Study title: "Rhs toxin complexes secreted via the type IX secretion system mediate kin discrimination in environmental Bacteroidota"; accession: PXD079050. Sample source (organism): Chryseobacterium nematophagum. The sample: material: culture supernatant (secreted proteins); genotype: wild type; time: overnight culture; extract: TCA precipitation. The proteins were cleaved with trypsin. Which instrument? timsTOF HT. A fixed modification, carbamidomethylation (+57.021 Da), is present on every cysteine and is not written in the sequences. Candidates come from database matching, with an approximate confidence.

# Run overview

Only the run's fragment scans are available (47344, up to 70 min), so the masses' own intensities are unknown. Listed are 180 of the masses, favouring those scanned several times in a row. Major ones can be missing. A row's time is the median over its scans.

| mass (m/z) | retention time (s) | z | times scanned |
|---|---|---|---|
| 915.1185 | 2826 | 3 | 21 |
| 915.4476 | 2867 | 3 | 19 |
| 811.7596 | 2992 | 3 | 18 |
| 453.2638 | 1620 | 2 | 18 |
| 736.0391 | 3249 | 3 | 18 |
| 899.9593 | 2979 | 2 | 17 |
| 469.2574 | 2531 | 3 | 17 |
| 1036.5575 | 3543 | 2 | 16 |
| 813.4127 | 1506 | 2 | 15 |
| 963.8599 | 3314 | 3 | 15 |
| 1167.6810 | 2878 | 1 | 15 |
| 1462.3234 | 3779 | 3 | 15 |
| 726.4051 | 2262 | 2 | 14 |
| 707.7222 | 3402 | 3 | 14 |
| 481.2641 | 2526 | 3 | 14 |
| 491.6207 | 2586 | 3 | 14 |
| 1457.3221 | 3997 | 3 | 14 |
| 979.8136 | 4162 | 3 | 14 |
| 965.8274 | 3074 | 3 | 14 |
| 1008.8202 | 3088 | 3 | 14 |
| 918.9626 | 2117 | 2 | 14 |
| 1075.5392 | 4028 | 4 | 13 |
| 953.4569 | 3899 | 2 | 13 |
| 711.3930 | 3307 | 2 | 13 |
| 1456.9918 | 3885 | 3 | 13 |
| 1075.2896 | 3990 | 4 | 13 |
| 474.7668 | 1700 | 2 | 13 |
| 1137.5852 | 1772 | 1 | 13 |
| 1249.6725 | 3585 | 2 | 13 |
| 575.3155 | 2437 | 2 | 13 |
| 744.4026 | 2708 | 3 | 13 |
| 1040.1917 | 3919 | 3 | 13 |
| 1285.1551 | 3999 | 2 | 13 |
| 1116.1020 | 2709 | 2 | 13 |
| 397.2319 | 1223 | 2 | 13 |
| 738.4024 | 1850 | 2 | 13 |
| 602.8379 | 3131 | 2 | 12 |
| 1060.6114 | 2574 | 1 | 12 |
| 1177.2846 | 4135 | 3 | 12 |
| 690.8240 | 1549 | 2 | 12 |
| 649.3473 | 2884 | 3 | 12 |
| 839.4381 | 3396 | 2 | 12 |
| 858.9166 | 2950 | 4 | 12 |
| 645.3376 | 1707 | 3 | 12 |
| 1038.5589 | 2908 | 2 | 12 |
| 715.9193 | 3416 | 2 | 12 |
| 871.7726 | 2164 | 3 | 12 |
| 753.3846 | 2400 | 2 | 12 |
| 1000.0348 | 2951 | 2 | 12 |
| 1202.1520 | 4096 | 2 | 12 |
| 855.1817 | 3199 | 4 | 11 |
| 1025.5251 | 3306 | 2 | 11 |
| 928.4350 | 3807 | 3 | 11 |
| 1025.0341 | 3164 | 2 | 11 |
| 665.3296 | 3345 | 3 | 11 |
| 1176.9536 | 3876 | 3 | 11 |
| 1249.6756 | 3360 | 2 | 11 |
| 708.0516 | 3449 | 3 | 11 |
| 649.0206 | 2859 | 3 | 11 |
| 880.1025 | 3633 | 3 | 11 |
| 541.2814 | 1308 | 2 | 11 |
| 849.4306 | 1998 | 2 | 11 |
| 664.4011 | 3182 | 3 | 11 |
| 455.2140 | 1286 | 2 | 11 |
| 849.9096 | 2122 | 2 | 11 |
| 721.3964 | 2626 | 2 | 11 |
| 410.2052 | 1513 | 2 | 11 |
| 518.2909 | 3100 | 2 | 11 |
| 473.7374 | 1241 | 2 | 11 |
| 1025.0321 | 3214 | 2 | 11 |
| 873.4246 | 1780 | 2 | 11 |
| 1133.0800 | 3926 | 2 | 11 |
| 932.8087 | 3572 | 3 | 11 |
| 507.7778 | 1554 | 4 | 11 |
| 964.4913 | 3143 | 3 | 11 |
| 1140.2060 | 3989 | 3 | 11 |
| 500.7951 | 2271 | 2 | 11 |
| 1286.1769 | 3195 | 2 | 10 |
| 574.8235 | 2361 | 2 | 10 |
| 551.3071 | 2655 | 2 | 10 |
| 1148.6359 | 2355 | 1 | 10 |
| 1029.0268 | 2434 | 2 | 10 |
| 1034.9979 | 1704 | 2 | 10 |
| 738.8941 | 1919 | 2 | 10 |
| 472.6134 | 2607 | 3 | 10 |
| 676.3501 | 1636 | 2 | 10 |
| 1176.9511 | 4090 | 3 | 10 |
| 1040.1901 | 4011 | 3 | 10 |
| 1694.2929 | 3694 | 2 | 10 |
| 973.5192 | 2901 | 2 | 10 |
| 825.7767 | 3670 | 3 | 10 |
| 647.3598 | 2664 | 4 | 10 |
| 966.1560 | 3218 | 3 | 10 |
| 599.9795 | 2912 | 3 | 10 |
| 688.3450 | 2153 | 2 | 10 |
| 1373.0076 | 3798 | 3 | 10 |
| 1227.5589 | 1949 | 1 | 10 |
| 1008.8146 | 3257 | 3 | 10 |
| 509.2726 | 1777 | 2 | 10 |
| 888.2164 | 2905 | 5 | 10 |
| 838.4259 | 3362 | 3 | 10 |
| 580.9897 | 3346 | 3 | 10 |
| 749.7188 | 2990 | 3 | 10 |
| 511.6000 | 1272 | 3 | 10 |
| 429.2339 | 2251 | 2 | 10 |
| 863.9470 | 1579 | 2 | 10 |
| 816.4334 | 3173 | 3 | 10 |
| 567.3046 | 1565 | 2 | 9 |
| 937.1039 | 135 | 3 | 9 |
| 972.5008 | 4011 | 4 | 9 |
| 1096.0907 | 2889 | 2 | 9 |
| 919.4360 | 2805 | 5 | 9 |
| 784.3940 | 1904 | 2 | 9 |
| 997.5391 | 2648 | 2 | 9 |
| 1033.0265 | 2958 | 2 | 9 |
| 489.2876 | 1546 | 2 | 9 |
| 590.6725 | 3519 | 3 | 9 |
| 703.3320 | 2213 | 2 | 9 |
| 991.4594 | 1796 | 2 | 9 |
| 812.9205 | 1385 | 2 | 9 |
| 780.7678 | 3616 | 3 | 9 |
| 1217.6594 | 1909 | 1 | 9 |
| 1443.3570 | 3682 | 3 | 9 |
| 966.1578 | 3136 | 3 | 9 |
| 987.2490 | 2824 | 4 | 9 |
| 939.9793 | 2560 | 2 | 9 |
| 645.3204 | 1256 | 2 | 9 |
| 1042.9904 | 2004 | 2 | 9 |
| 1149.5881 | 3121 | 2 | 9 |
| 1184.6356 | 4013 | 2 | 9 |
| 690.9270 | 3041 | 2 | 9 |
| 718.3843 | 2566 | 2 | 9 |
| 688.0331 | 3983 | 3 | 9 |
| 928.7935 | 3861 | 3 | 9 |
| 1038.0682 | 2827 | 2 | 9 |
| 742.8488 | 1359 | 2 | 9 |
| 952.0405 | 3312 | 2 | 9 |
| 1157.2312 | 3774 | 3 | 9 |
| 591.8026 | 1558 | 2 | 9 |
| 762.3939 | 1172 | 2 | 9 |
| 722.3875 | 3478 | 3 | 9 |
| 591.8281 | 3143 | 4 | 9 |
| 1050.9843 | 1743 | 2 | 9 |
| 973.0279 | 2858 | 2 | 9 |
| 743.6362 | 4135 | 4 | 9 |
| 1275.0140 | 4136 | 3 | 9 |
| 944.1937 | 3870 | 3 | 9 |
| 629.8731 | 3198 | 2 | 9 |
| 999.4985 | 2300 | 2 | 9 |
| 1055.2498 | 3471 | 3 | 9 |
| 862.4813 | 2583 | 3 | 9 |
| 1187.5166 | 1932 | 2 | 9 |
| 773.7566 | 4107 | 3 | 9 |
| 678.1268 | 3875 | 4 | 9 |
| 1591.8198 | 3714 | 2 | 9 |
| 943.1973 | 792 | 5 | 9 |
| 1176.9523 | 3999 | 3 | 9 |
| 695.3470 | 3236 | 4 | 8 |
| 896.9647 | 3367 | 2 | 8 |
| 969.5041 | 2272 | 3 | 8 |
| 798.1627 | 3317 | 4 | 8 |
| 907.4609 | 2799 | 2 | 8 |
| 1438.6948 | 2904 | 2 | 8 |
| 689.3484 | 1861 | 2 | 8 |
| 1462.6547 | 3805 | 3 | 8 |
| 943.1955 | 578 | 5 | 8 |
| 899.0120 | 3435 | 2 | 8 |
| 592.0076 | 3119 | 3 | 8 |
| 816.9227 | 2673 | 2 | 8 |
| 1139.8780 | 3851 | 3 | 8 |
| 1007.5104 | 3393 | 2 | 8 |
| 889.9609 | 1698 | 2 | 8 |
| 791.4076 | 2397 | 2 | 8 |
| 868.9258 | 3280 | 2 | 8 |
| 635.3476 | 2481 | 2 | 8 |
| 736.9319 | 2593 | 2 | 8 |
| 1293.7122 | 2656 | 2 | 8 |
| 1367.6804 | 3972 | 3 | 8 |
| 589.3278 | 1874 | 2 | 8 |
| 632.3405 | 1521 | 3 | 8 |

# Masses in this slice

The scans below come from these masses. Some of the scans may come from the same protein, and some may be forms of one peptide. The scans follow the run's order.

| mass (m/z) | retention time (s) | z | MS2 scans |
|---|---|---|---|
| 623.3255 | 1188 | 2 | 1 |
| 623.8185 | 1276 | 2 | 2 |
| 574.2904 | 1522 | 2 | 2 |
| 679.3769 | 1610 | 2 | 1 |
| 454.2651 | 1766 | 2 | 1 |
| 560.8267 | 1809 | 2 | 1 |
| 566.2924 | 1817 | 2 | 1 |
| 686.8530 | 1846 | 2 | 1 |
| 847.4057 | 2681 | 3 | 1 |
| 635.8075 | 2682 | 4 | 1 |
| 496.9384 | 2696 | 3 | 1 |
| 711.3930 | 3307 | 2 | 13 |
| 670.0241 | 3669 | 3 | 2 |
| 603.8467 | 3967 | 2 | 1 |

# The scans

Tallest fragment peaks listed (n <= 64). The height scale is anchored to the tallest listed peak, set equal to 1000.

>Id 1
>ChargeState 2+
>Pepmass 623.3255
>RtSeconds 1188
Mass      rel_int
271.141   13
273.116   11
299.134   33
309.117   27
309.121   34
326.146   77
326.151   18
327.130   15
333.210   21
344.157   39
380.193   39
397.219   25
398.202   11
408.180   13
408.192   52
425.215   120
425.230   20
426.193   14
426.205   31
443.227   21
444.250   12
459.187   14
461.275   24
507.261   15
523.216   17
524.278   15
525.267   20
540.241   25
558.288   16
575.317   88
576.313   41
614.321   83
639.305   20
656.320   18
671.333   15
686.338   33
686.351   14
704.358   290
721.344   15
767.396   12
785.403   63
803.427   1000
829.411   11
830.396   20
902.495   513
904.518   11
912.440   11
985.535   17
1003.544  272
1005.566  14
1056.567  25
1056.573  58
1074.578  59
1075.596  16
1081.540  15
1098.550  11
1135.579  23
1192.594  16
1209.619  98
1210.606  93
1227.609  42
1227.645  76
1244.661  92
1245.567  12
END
Peptide call: GNATVVENQSVK
Conf.: firm, 99%
Protein: Aerolysin family beta-barrel pore-forming toxin (D1632_11525, A0A3M7L8C0)
Fragment matches:
y3: 333.21
y4: 461.28
y5: 575.32
y6: 704.36
y7: 803.43
y8: 902.50
y9: 1003.54
y10: 1074.58
b4: 344.16
b5: 443.23
b7: 671.33
y4-NH3: 444.25
y5-NH3: 558.29
y6-H2O: 686.35
y9-H2O: 985.54
y10-H2O: 1056.57
b4-H2O: 326.15
b4-NH3: 327.13
b5-H2O: 425.22
b5-NH3: 426.19
b6-H2O: 524.28
b6-NH3: 525.27
b11-H2O: 1081.54
prec-H2O 2+: 614.32
int. ENQS: 459.19

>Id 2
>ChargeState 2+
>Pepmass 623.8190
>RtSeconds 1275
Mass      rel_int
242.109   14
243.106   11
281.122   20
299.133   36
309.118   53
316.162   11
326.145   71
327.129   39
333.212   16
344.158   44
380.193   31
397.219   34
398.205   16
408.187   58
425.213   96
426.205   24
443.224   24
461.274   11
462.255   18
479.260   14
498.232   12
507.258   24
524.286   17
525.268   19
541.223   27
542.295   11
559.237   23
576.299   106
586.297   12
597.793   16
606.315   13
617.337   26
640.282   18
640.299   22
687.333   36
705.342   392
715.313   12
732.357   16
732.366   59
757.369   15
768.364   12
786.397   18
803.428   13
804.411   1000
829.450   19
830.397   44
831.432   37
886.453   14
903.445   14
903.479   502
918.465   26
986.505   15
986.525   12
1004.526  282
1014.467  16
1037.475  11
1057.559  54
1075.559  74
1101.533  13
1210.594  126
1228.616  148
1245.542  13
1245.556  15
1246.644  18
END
Compared with scan 1, the neutral mass is about 0.99 Da heavier. The peaks in common include that scan's b4, b5 and y3. Shifted by that mass: scan 1's y4 to 462.26, y5 to 576.30, y6 to 705.34, y7 to 804.41, y8 to 903.48.
Peptide call: GNATVVENQ(+0.98)SVK
Conf.: fair, 65%
Alternatives: GNATVVEN(+0.98)QSVK - speculative, 30%
The site of the modification is ambiguous.
Protein: Aerolysin family beta-barrel pore-forming toxin (D1632_11525, A0A3M7L8C0)
Fragment matches (best match):
y3: 333.21
y4: 462.26
y5: 576.30
y6: 705.34
y7: 804.41
y8: 903.48
y9: 1004.53
y10: 1075.56
b3: 243.11
b4: 344.16
b5: 443.22
b6: 542.30
y6-H2O: 687.33
y7-H2O: 786.40
y8-NH3: 886.45
y9-H2O: 986.53
y10-H2O: 1057.56
y11-H2O 2+: 586.30
b4-H2O: 326.15
b4-NH3: 327.13
b5-H2O: 425.21
b6-H2O: 524.29
b6-NH3: 525.27
a4: 316.16

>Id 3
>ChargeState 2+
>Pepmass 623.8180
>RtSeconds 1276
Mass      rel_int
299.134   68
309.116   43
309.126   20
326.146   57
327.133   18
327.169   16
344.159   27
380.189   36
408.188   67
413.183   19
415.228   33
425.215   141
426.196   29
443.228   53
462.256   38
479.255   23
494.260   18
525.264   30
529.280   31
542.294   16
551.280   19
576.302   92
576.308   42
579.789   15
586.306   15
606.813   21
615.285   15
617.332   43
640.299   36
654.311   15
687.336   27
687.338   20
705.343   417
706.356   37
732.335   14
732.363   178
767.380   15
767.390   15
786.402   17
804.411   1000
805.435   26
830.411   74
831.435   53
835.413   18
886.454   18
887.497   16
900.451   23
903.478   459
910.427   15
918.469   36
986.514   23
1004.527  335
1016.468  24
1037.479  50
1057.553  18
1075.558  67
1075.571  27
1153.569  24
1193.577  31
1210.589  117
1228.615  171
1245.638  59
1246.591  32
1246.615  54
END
Against scan 1, this peptide measures about 0.98 Da heavier. Shared peaks include that scan's b4 and b5. Moved by the same mass: scan 1's y4 to 462.26, y5 to 576.30, y6 to 705.34, y7 to 804.41, y8 to 903.48.
Peptide call: GNATVVENQ(+0.98)SVK
Conf.: good, 90%
Protein: Aerolysin family beta-barrel pore-forming toxin (D1632_11525, A0A3M7L8C0)
Fragment matches:
y4: 462.26
y5: 576.30
y6: 705.34
y7: 804.41
y8: 903.48
y9: 1004.53
y10: 1075.56
b4: 344.16
b5: 443.23
b6: 542.29
y6-H2O: 687.34
y7-H2O: 786.40
y8-NH3: 886.45
y9-H2O: 986.51
y10-H2O: 1057.55
y10-H2O 2+: 529.28
y11-H2O 2+: 586.31
b4-H2O: 326.15
b4-NH3: 327.13
b5-H2O: 425.22
b5-NH3: 426.20
b6-NH3: 525.26
b7-NH3: 654.31
a5: 415.23

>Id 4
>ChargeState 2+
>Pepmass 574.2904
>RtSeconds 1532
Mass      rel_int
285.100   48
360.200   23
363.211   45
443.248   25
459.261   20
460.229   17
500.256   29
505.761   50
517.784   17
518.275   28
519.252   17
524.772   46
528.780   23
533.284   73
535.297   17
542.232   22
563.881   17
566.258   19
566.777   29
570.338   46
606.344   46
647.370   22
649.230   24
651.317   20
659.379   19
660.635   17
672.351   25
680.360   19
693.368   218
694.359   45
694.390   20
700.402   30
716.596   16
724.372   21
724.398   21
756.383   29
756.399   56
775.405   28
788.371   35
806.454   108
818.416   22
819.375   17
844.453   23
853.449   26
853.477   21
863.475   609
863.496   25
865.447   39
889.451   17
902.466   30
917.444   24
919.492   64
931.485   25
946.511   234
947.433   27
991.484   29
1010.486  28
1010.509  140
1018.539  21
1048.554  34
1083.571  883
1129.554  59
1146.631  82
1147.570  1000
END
Peptide call: HM(+15.99)GISFVQGR
Conf.: firm, 99%
Protein: Polyisoprenoid-binding protein (D1632_16935, A0A3M7L5X8)
Fragment matches:
y3: 360.20
y4: 459.26
y5: 606.34
y6: 693.37
y7: 806.45
y8: 863.48
y9: 1010.51
y9 2+: 505.76
b2: 285.10
b5: 542.23
b7: 788.37
y9-CH4SO: 946.51
prec: 1147.57

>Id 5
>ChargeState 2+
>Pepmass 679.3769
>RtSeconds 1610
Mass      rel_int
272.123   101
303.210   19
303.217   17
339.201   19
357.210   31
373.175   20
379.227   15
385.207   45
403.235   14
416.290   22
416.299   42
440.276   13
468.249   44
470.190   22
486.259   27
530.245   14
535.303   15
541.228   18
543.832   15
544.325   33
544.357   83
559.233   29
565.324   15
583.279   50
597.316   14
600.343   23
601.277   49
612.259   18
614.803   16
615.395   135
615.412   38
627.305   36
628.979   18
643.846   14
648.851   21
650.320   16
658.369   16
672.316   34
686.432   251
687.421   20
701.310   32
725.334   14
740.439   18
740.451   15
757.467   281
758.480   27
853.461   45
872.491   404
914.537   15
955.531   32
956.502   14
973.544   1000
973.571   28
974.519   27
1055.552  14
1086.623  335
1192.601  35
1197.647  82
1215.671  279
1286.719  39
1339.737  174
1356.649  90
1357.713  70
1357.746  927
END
Peptide call: AAEITDAAAQIKR
Conf.: firm, 99%
Protein: Peptidase M23 (D1632_04430, A0A3M7LFY4)
Fragment matches:
y2: 303.22
y3: 416.30
y4: 544.36
y5: 615.40
y6: 686.43
y7: 757.47
y8: 872.49
y9: 973.54
y10: 1086.62
y11: 1215.67
y12: 1286.72
y12 2+: 643.85
b3: 272.12
b4: 385.21
b5: 486.26
b6: 601.28
b7: 672.32
b11: 1055.55
y7-NH3: 740.44
y9-H2O: 955.53
y9-NH3: 956.50
y10-NH3 2+: 535.30
y11-H2O: 1197.65
b5-H2O: 468.25
b6-H2O: 583.28
b8-H2O: 725.33
prec: 1357.75

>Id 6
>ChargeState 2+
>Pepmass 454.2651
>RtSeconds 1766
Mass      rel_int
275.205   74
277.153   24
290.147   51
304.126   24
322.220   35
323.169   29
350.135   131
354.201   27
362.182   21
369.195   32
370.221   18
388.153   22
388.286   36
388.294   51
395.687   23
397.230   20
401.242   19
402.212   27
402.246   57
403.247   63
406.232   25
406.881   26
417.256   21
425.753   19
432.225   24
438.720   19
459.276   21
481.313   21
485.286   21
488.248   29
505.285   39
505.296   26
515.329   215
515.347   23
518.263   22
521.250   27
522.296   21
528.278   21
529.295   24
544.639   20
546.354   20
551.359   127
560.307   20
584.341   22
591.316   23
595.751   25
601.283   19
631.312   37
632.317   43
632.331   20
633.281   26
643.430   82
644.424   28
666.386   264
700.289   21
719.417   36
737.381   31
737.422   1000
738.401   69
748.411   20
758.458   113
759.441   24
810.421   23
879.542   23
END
Peptide call: GIADYLKK
Conf.: firm, 99%
Protein: Phenylacetate-CoA oxygenase (D1632_04555, A0A3M7LFX2)
Fragment matches:
y2: 275.21
y3: 388.29
y4: 551.36
y5: 666.39
y6: 737.42
y7 2+: 425.75
y6-H2O: 719.42
int. ADY: 350.14
Further peaks fit a co-eluting peptide: FDKLGLGR, charge 2, m/z 453.26; its peaks: y4 402.25, y5 515.33, y6 643.43, y7 758.46

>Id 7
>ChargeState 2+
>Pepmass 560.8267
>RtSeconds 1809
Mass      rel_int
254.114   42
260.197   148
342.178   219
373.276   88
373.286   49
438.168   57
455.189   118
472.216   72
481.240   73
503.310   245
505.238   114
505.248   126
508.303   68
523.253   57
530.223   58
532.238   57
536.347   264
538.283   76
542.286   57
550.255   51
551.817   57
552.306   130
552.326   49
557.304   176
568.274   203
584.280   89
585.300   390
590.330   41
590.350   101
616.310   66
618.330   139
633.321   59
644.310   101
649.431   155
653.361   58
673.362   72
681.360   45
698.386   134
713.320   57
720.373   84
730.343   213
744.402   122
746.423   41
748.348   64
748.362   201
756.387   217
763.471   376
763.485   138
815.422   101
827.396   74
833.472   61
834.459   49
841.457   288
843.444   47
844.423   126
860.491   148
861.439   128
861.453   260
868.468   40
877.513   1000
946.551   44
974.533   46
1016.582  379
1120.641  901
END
Peptide call: DKNNIYILK
Conf.: firm, 99%
Protein: Polyisoprenoid-binding protein (D1632_16935, A0A3M7L5X8)
Fragment matches:
y2: 260.20
y3: 373.28
y4: 536.35
y5: 649.43
y6: 763.47
y7: 877.51
y8 2+: 503.31
b4: 472.22
b5: 585.30
b6: 748.36
b7: 861.45
b8: 974.53
y7-NH3: 860.49
b4-NH3: 455.19
b5-NH3: 568.27
b6-H2O: 730.34
b7-H2O: 843.44
b7-NH3: 844.42
a5: 557.30
a6: 720.37
prec-H2O 2+: 551.82
prec-NH3 2+: 552.31
prec: 1120.64
int. NNI: 342.18
int. NNIY: 505.24

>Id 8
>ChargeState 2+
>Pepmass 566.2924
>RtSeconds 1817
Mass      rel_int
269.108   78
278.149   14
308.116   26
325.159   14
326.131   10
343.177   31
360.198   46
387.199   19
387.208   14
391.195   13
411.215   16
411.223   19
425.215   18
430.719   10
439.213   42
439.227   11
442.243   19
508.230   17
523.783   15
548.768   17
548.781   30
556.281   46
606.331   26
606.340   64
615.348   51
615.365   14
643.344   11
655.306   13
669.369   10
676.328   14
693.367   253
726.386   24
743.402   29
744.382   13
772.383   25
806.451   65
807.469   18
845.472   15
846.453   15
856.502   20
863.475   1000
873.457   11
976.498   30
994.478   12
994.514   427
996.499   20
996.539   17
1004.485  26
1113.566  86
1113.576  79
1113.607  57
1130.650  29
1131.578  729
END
Relative to scan 4, this peptide measures about 16.00 Da lighter. Shared peaks include that scan's y3, y5, y6, y7 and y8. Shifted by that mass: scan 4's b2 to 269.11, b7 to 772.38, y9 to 994.51.
Peptide call: HMGISFVQGR
Conf.: firm, 99%
Protein: Polyisoprenoid-binding protein (D1632_16935, A0A3M7L5X8)
Fragment matches:
y3: 360.20
y5: 606.34
y6: 693.37
y7: 806.45
y8: 863.48
y9: 994.51
b2: 269.11
b3: 326.13
b4: 439.21
b7: 772.38
y3-NH3: 343.18
y4-NH3: 442.24
y8-H2O: 845.47
y8-NH3: 846.45
y9-H2O: 976.50
b3-H2O: 308.12
b5-H2O: 508.23
b6-H2O: 655.31
a4: 411.22
a7: 744.38
prec: 1131.58

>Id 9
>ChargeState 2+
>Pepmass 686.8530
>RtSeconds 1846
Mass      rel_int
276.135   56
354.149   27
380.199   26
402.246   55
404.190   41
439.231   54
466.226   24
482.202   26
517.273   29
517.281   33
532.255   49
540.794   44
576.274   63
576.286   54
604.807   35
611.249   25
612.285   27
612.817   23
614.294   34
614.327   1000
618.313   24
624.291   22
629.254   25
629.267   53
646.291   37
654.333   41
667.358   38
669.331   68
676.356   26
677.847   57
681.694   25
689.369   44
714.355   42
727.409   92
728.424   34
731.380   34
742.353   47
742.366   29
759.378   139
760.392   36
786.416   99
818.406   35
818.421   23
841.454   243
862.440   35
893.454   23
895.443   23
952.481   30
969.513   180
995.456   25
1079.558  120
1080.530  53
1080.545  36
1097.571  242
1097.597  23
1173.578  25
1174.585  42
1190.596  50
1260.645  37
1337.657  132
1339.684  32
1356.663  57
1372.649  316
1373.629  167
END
Peptide call: FQQQNIPDLNR
Conf.: firm, 99%
Protein: Secretion system C-terminal sorting domain-containing protein (D1632_10725, A0A3M7LDD8)
Fragment matches:
y3: 402.25
y4: 517.27
y5: 614.33
y6: 727.41
y7: 841.45
y8: 969.51
y9: 1097.57
b2: 276.14
b3: 404.19
b4: 532.26
b5: 646.29
b6: 759.38
y8-NH3: 952.48
y9-H2O: 1079.56
y9-NH3: 1080.55
y10-NH3 2+: 604.81
b5-NH3: 629.27
b6-NH3: 742.35
a6: 731.38
prec-H2O 2+: 677.85
Further peaks fit a co-eluting peptide: HVVYSVTVNNKEIPNMSK, charge 3, m/z 687.03; its peaks: y6 689.37, b7 786.42, y7 818.41, y10 1174.59

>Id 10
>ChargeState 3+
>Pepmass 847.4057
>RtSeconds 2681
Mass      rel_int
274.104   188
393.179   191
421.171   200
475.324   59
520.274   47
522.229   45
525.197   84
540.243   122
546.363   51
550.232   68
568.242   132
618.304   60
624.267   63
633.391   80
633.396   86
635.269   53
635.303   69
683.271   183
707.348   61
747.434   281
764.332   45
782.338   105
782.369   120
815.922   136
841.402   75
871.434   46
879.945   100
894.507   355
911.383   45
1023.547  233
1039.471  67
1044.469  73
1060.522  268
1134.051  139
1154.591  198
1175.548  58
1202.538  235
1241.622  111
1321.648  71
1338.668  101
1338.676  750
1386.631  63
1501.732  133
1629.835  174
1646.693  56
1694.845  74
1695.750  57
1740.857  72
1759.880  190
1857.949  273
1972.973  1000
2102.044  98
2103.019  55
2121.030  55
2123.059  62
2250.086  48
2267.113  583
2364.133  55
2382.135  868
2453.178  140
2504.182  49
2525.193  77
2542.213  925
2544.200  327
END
Peptide call: SADFFDVEKYPSMEFNSASIKK
Conf.: firm, 99%
Protein: Polyisoprenoid-binding protein (D1632_16935, A0A3M7L5X8)
Fragment matches:
y4: 475.32
y5: 546.36
y6: 633.39
y7: 747.43
y8: 894.51
y9: 1023.55
y10: 1154.59
y11: 1241.62
y12: 1338.67
y13: 1501.73
y14: 1629.84
y15 2+: 879.95
y16: 1857.95
y17: 1972.97
y18 2+: 1060.52
y19: 2267.11
y19 2+: 1134.05
y20: 2382.14
y21: 2453.18
b3: 274.10
b4: 421.17
b5: 568.24
b6: 683.27
b7: 782.34
b8: 911.38
b9: 1039.47
b10: 1202.54
b12: 1386.63
b14: 1646.69
y12-NH3: 1321.65
y15-H2O: 1740.86
y15-NH3 2+: 871.43
y18-H2O: 2102.04
y18-NH3: 2103.02
y19-NH3: 2250.09
y20-H2O: 2364.13
b5-H2O: 550.23
b7-H2O: 764.33
a4: 393.18
a5: 540.24
prec-H2O 3+: 841.40
int. VEKY: 520.27
int. DFFD: 525.20

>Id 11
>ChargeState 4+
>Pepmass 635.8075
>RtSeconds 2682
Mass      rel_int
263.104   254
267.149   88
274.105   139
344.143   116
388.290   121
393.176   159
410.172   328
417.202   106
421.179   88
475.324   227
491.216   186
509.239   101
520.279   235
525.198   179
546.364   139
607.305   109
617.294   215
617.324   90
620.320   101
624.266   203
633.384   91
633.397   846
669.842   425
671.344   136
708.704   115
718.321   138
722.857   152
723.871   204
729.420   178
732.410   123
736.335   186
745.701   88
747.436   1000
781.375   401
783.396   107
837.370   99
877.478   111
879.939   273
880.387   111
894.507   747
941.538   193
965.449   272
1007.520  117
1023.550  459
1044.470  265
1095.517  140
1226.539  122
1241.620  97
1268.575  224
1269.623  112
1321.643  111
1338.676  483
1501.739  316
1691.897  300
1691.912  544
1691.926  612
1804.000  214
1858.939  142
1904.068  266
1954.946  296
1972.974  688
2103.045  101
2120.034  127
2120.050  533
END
The same neutral mass as scan 10, in a different charge state and at about the same time. Recurring here: scan 10's y7, y8, y9, y11, y12, y13, y15 2+ and y17.
Peptide call: SADFFDVEKYPSMEFNSASIKK
Conf.: firm, 99%
Protein: Polyisoprenoid-binding protein (D1632_16935, A0A3M7L5X8)
Fragment matches:
y3: 388.29
y4: 475.32
y5: 546.36
y6: 633.40
y7: 747.44
y8: 894.51
y9: 1023.55
y11: 1241.62
y12: 1338.68
y12 2+: 669.84
y13: 1501.74
y15 2+: 879.94
y17: 1972.97
y18: 2120.03
b3: 274.11
b4: 421.18
y7-H2O: 729.42
y8-NH3: 877.48
y12-NH3: 1321.64
y17-H2O: 1954.95
y18-NH3: 2103.05
a4: 393.18
int. DF: 263.10
int. DFF: 410.17
int. FDVE: 491.22
int. FFDV: 509.24
int. VEKY: 520.28
int. DFFD: 525.20

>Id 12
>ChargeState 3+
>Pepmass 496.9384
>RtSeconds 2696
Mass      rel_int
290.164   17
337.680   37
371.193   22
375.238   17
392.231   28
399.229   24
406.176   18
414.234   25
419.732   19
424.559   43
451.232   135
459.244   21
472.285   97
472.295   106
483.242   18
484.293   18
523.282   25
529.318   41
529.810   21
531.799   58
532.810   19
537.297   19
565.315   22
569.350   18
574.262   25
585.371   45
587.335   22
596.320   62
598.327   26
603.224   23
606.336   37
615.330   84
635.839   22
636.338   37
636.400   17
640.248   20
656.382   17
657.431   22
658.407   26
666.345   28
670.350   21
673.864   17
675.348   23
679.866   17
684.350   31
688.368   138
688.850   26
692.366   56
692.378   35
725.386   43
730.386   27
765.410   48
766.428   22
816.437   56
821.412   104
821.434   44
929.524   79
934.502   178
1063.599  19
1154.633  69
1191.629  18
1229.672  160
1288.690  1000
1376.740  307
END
Peptide call: ISPEKLEQLFER
Conf.: firm, 99%
Protein: Phenylacetate-CoA oxygenase (D1632_04555, A0A3M7LFX2)
Fragment matches:
y3: 451.23
y5: 692.38
y6: 821.41
y7: 934.50
y8 2+: 531.80
y9: 1191.63
y9 2+: 596.32
y10: 1288.69
y11 2+: 688.37
b7 2+: 399.23
y5-NH3: 675.35
y5-H2O 2+: 337.68
y7-NH3 2+: 459.24
y8-NH3 2+: 523.28
y10-H2O 2+: 635.84
y10-NH3 2+: 636.34
b5-H2O: 537.30
int. LEQ: 371.19
int. PEKLEQ: 725.39

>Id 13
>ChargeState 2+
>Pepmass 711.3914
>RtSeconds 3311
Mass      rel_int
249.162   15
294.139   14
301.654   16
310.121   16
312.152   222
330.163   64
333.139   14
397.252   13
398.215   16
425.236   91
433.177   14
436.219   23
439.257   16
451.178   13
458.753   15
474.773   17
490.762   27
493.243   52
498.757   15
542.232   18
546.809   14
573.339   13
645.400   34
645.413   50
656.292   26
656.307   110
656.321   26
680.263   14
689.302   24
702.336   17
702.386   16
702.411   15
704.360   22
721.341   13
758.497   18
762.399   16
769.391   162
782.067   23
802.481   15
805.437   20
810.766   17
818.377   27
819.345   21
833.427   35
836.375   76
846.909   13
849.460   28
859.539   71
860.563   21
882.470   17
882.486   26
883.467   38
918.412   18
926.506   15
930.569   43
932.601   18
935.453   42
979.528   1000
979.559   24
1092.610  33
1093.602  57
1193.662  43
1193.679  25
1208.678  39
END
Peptide call: DITIPLIYGGMTK
Conf.: firm, 99%
Protein: Polyisoprenoid-binding protein (D1632_16935, A0A3M7L5X8)
Fragment matches:
y4: 436.22
y5: 493.24
y6: 656.31
y7: 769.39
y8: 882.47
y9: 979.53
y10: 1092.61
y10 2+: 546.81
y11: 1193.66
b3: 330.16
b3-H2O: 312.15
b4-H2O: 425.24
prec-H2O 2+: 702.39

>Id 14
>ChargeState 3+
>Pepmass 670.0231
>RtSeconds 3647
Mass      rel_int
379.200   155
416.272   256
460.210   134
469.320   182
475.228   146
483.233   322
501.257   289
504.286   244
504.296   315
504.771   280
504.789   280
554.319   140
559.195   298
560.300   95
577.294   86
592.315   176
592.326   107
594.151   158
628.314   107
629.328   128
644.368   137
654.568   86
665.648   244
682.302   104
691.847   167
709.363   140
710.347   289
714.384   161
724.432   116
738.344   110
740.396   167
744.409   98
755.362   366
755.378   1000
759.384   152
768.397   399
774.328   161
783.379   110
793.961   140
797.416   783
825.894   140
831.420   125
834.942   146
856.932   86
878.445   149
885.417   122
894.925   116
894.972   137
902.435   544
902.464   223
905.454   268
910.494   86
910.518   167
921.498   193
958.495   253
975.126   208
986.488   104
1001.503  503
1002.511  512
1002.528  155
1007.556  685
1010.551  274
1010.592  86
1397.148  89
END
Peptide call: KYSVNYFVPIGLEGFFK
Conf.: firm, 99%
Protein: Aerolysin family beta-barrel pore-forming toxin (D1632_11525, A0A3M7L8C0)
Fragment matches:
y6: 740.40
y7: 797.42
y8: 910.49
y9: 1007.56
y9 2+: 504.29
b3: 379.20
b5: 592.32
b6: 755.38
b7: 902.44
b8: 1001.50
b8 2+: 501.26
b6-NH3: 738.34
b7-NH3: 885.42
y9 2+ M+1: 504.79
b8 M+1: 1002.51

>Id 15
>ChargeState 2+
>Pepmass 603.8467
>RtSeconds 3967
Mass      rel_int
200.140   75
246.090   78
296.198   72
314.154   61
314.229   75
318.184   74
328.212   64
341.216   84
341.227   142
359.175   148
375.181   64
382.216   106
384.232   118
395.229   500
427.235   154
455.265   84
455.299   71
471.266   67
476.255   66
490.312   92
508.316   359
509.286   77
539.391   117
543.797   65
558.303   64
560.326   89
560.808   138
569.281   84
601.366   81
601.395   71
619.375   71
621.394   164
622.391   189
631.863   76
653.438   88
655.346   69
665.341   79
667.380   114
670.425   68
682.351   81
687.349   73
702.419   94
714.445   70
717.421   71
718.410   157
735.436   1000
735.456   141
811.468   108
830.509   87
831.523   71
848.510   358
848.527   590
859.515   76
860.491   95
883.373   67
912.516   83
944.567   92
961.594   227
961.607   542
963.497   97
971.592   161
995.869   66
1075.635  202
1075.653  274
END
Peptide call: MNILNLLFTK
Conf.: firm, 99%
Protein: DUF3822 family protein (D1632_05145, A0A3M7LCS2)
Fragment matches:
y3: 395.23
y4: 508.32
y5: 621.39
y6: 735.44
y7: 848.53
y8: 961.61
y9: 1075.65
b2: 246.09
b3: 359.18
y6-H2O: 717.42
y6-NH3: 718.41
y7-H2O: 830.51
b5-NH3: 569.28
b6-NH3: 682.35
int. NIL: 341.22
int. NILN: 455.27

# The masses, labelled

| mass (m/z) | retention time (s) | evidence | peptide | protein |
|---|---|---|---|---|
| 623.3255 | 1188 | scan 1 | GNATVVENQSVK | Aerolysin family beta-barrel pore-forming toxin (A0A3M7L8C0) |
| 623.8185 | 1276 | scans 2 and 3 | GNATVVENQ(+0.98)SVK | Aerolysin family beta-barrel pore-forming toxin (A0A3M7L8C0) |
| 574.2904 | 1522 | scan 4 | HM(+15.99)GISFVQGR | Polyisoprenoid-binding protein (A0A3M7L5X8) |
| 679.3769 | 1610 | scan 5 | AAEITDAAAQIKR | Peptidase M23 (A0A3M7LFY4) |
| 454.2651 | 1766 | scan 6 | GIADYLKK | Phenylacetate-CoA oxygenase (A0A3M7LFX2) |
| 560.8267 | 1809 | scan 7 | DKNNIYILK | Polyisoprenoid-binding protein (A0A3M7L5X8) |
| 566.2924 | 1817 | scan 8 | HMGISFVQGR | Polyisoprenoid-binding protein (A0A3M7L5X8) |
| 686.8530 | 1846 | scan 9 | FQQQNIPDLNR | Secretion system C-terminal sorting domain-containing protein (A0A3M7LDD8) |
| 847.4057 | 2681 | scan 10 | SADFFDVEKYPSMEFNSASIKK | Polyisoprenoid-binding protein (A0A3M7L5X8) |
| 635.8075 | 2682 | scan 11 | SADFFDVEKYPSMEFNSASIKK | Polyisoprenoid-binding protein (A0A3M7L5X8) |
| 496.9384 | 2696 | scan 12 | ISPEKLEQLFER | Phenylacetate-CoA oxygenase (A0A3M7LFX2) |
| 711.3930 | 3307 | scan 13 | DITIPLIYGGMTK | Polyisoprenoid-binding protein (A0A3M7L5X8) |
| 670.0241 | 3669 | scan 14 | KYSVNYFVPIGLEGFFK | Aerolysin family beta-barrel pore-forming toxin (A0A3M7L8C0) |
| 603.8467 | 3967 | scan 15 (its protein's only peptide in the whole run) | MNILNLLFTK | DUF3822 family protein (A0A3M7LCS2) (rests on one peptide) |

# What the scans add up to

- Scans 1, 2, 3 and 14: 2 peptides of Aerolysin family beta-barrel pore-forming toxin (D1632_11525, A0A3M7L8C0). These scans cover residues 249-265 and 297-308 of its 317 residues.
- Scans 4, 7, 8, 10, 11 and 13: 4 peptides of Polyisoprenoid-binding protein (D1632_16935, A0A3M7L5X8). These scans cover residues 38-47, 89-119 and 130-142 of its 189 residues.
- Scans 6 and 12: 2 peptides of Phenylacetate-CoA oxygenase (D1632_04555, A0A3M7LFX2). These scans cover residues 194-205 and 227-234 of its 361 residues.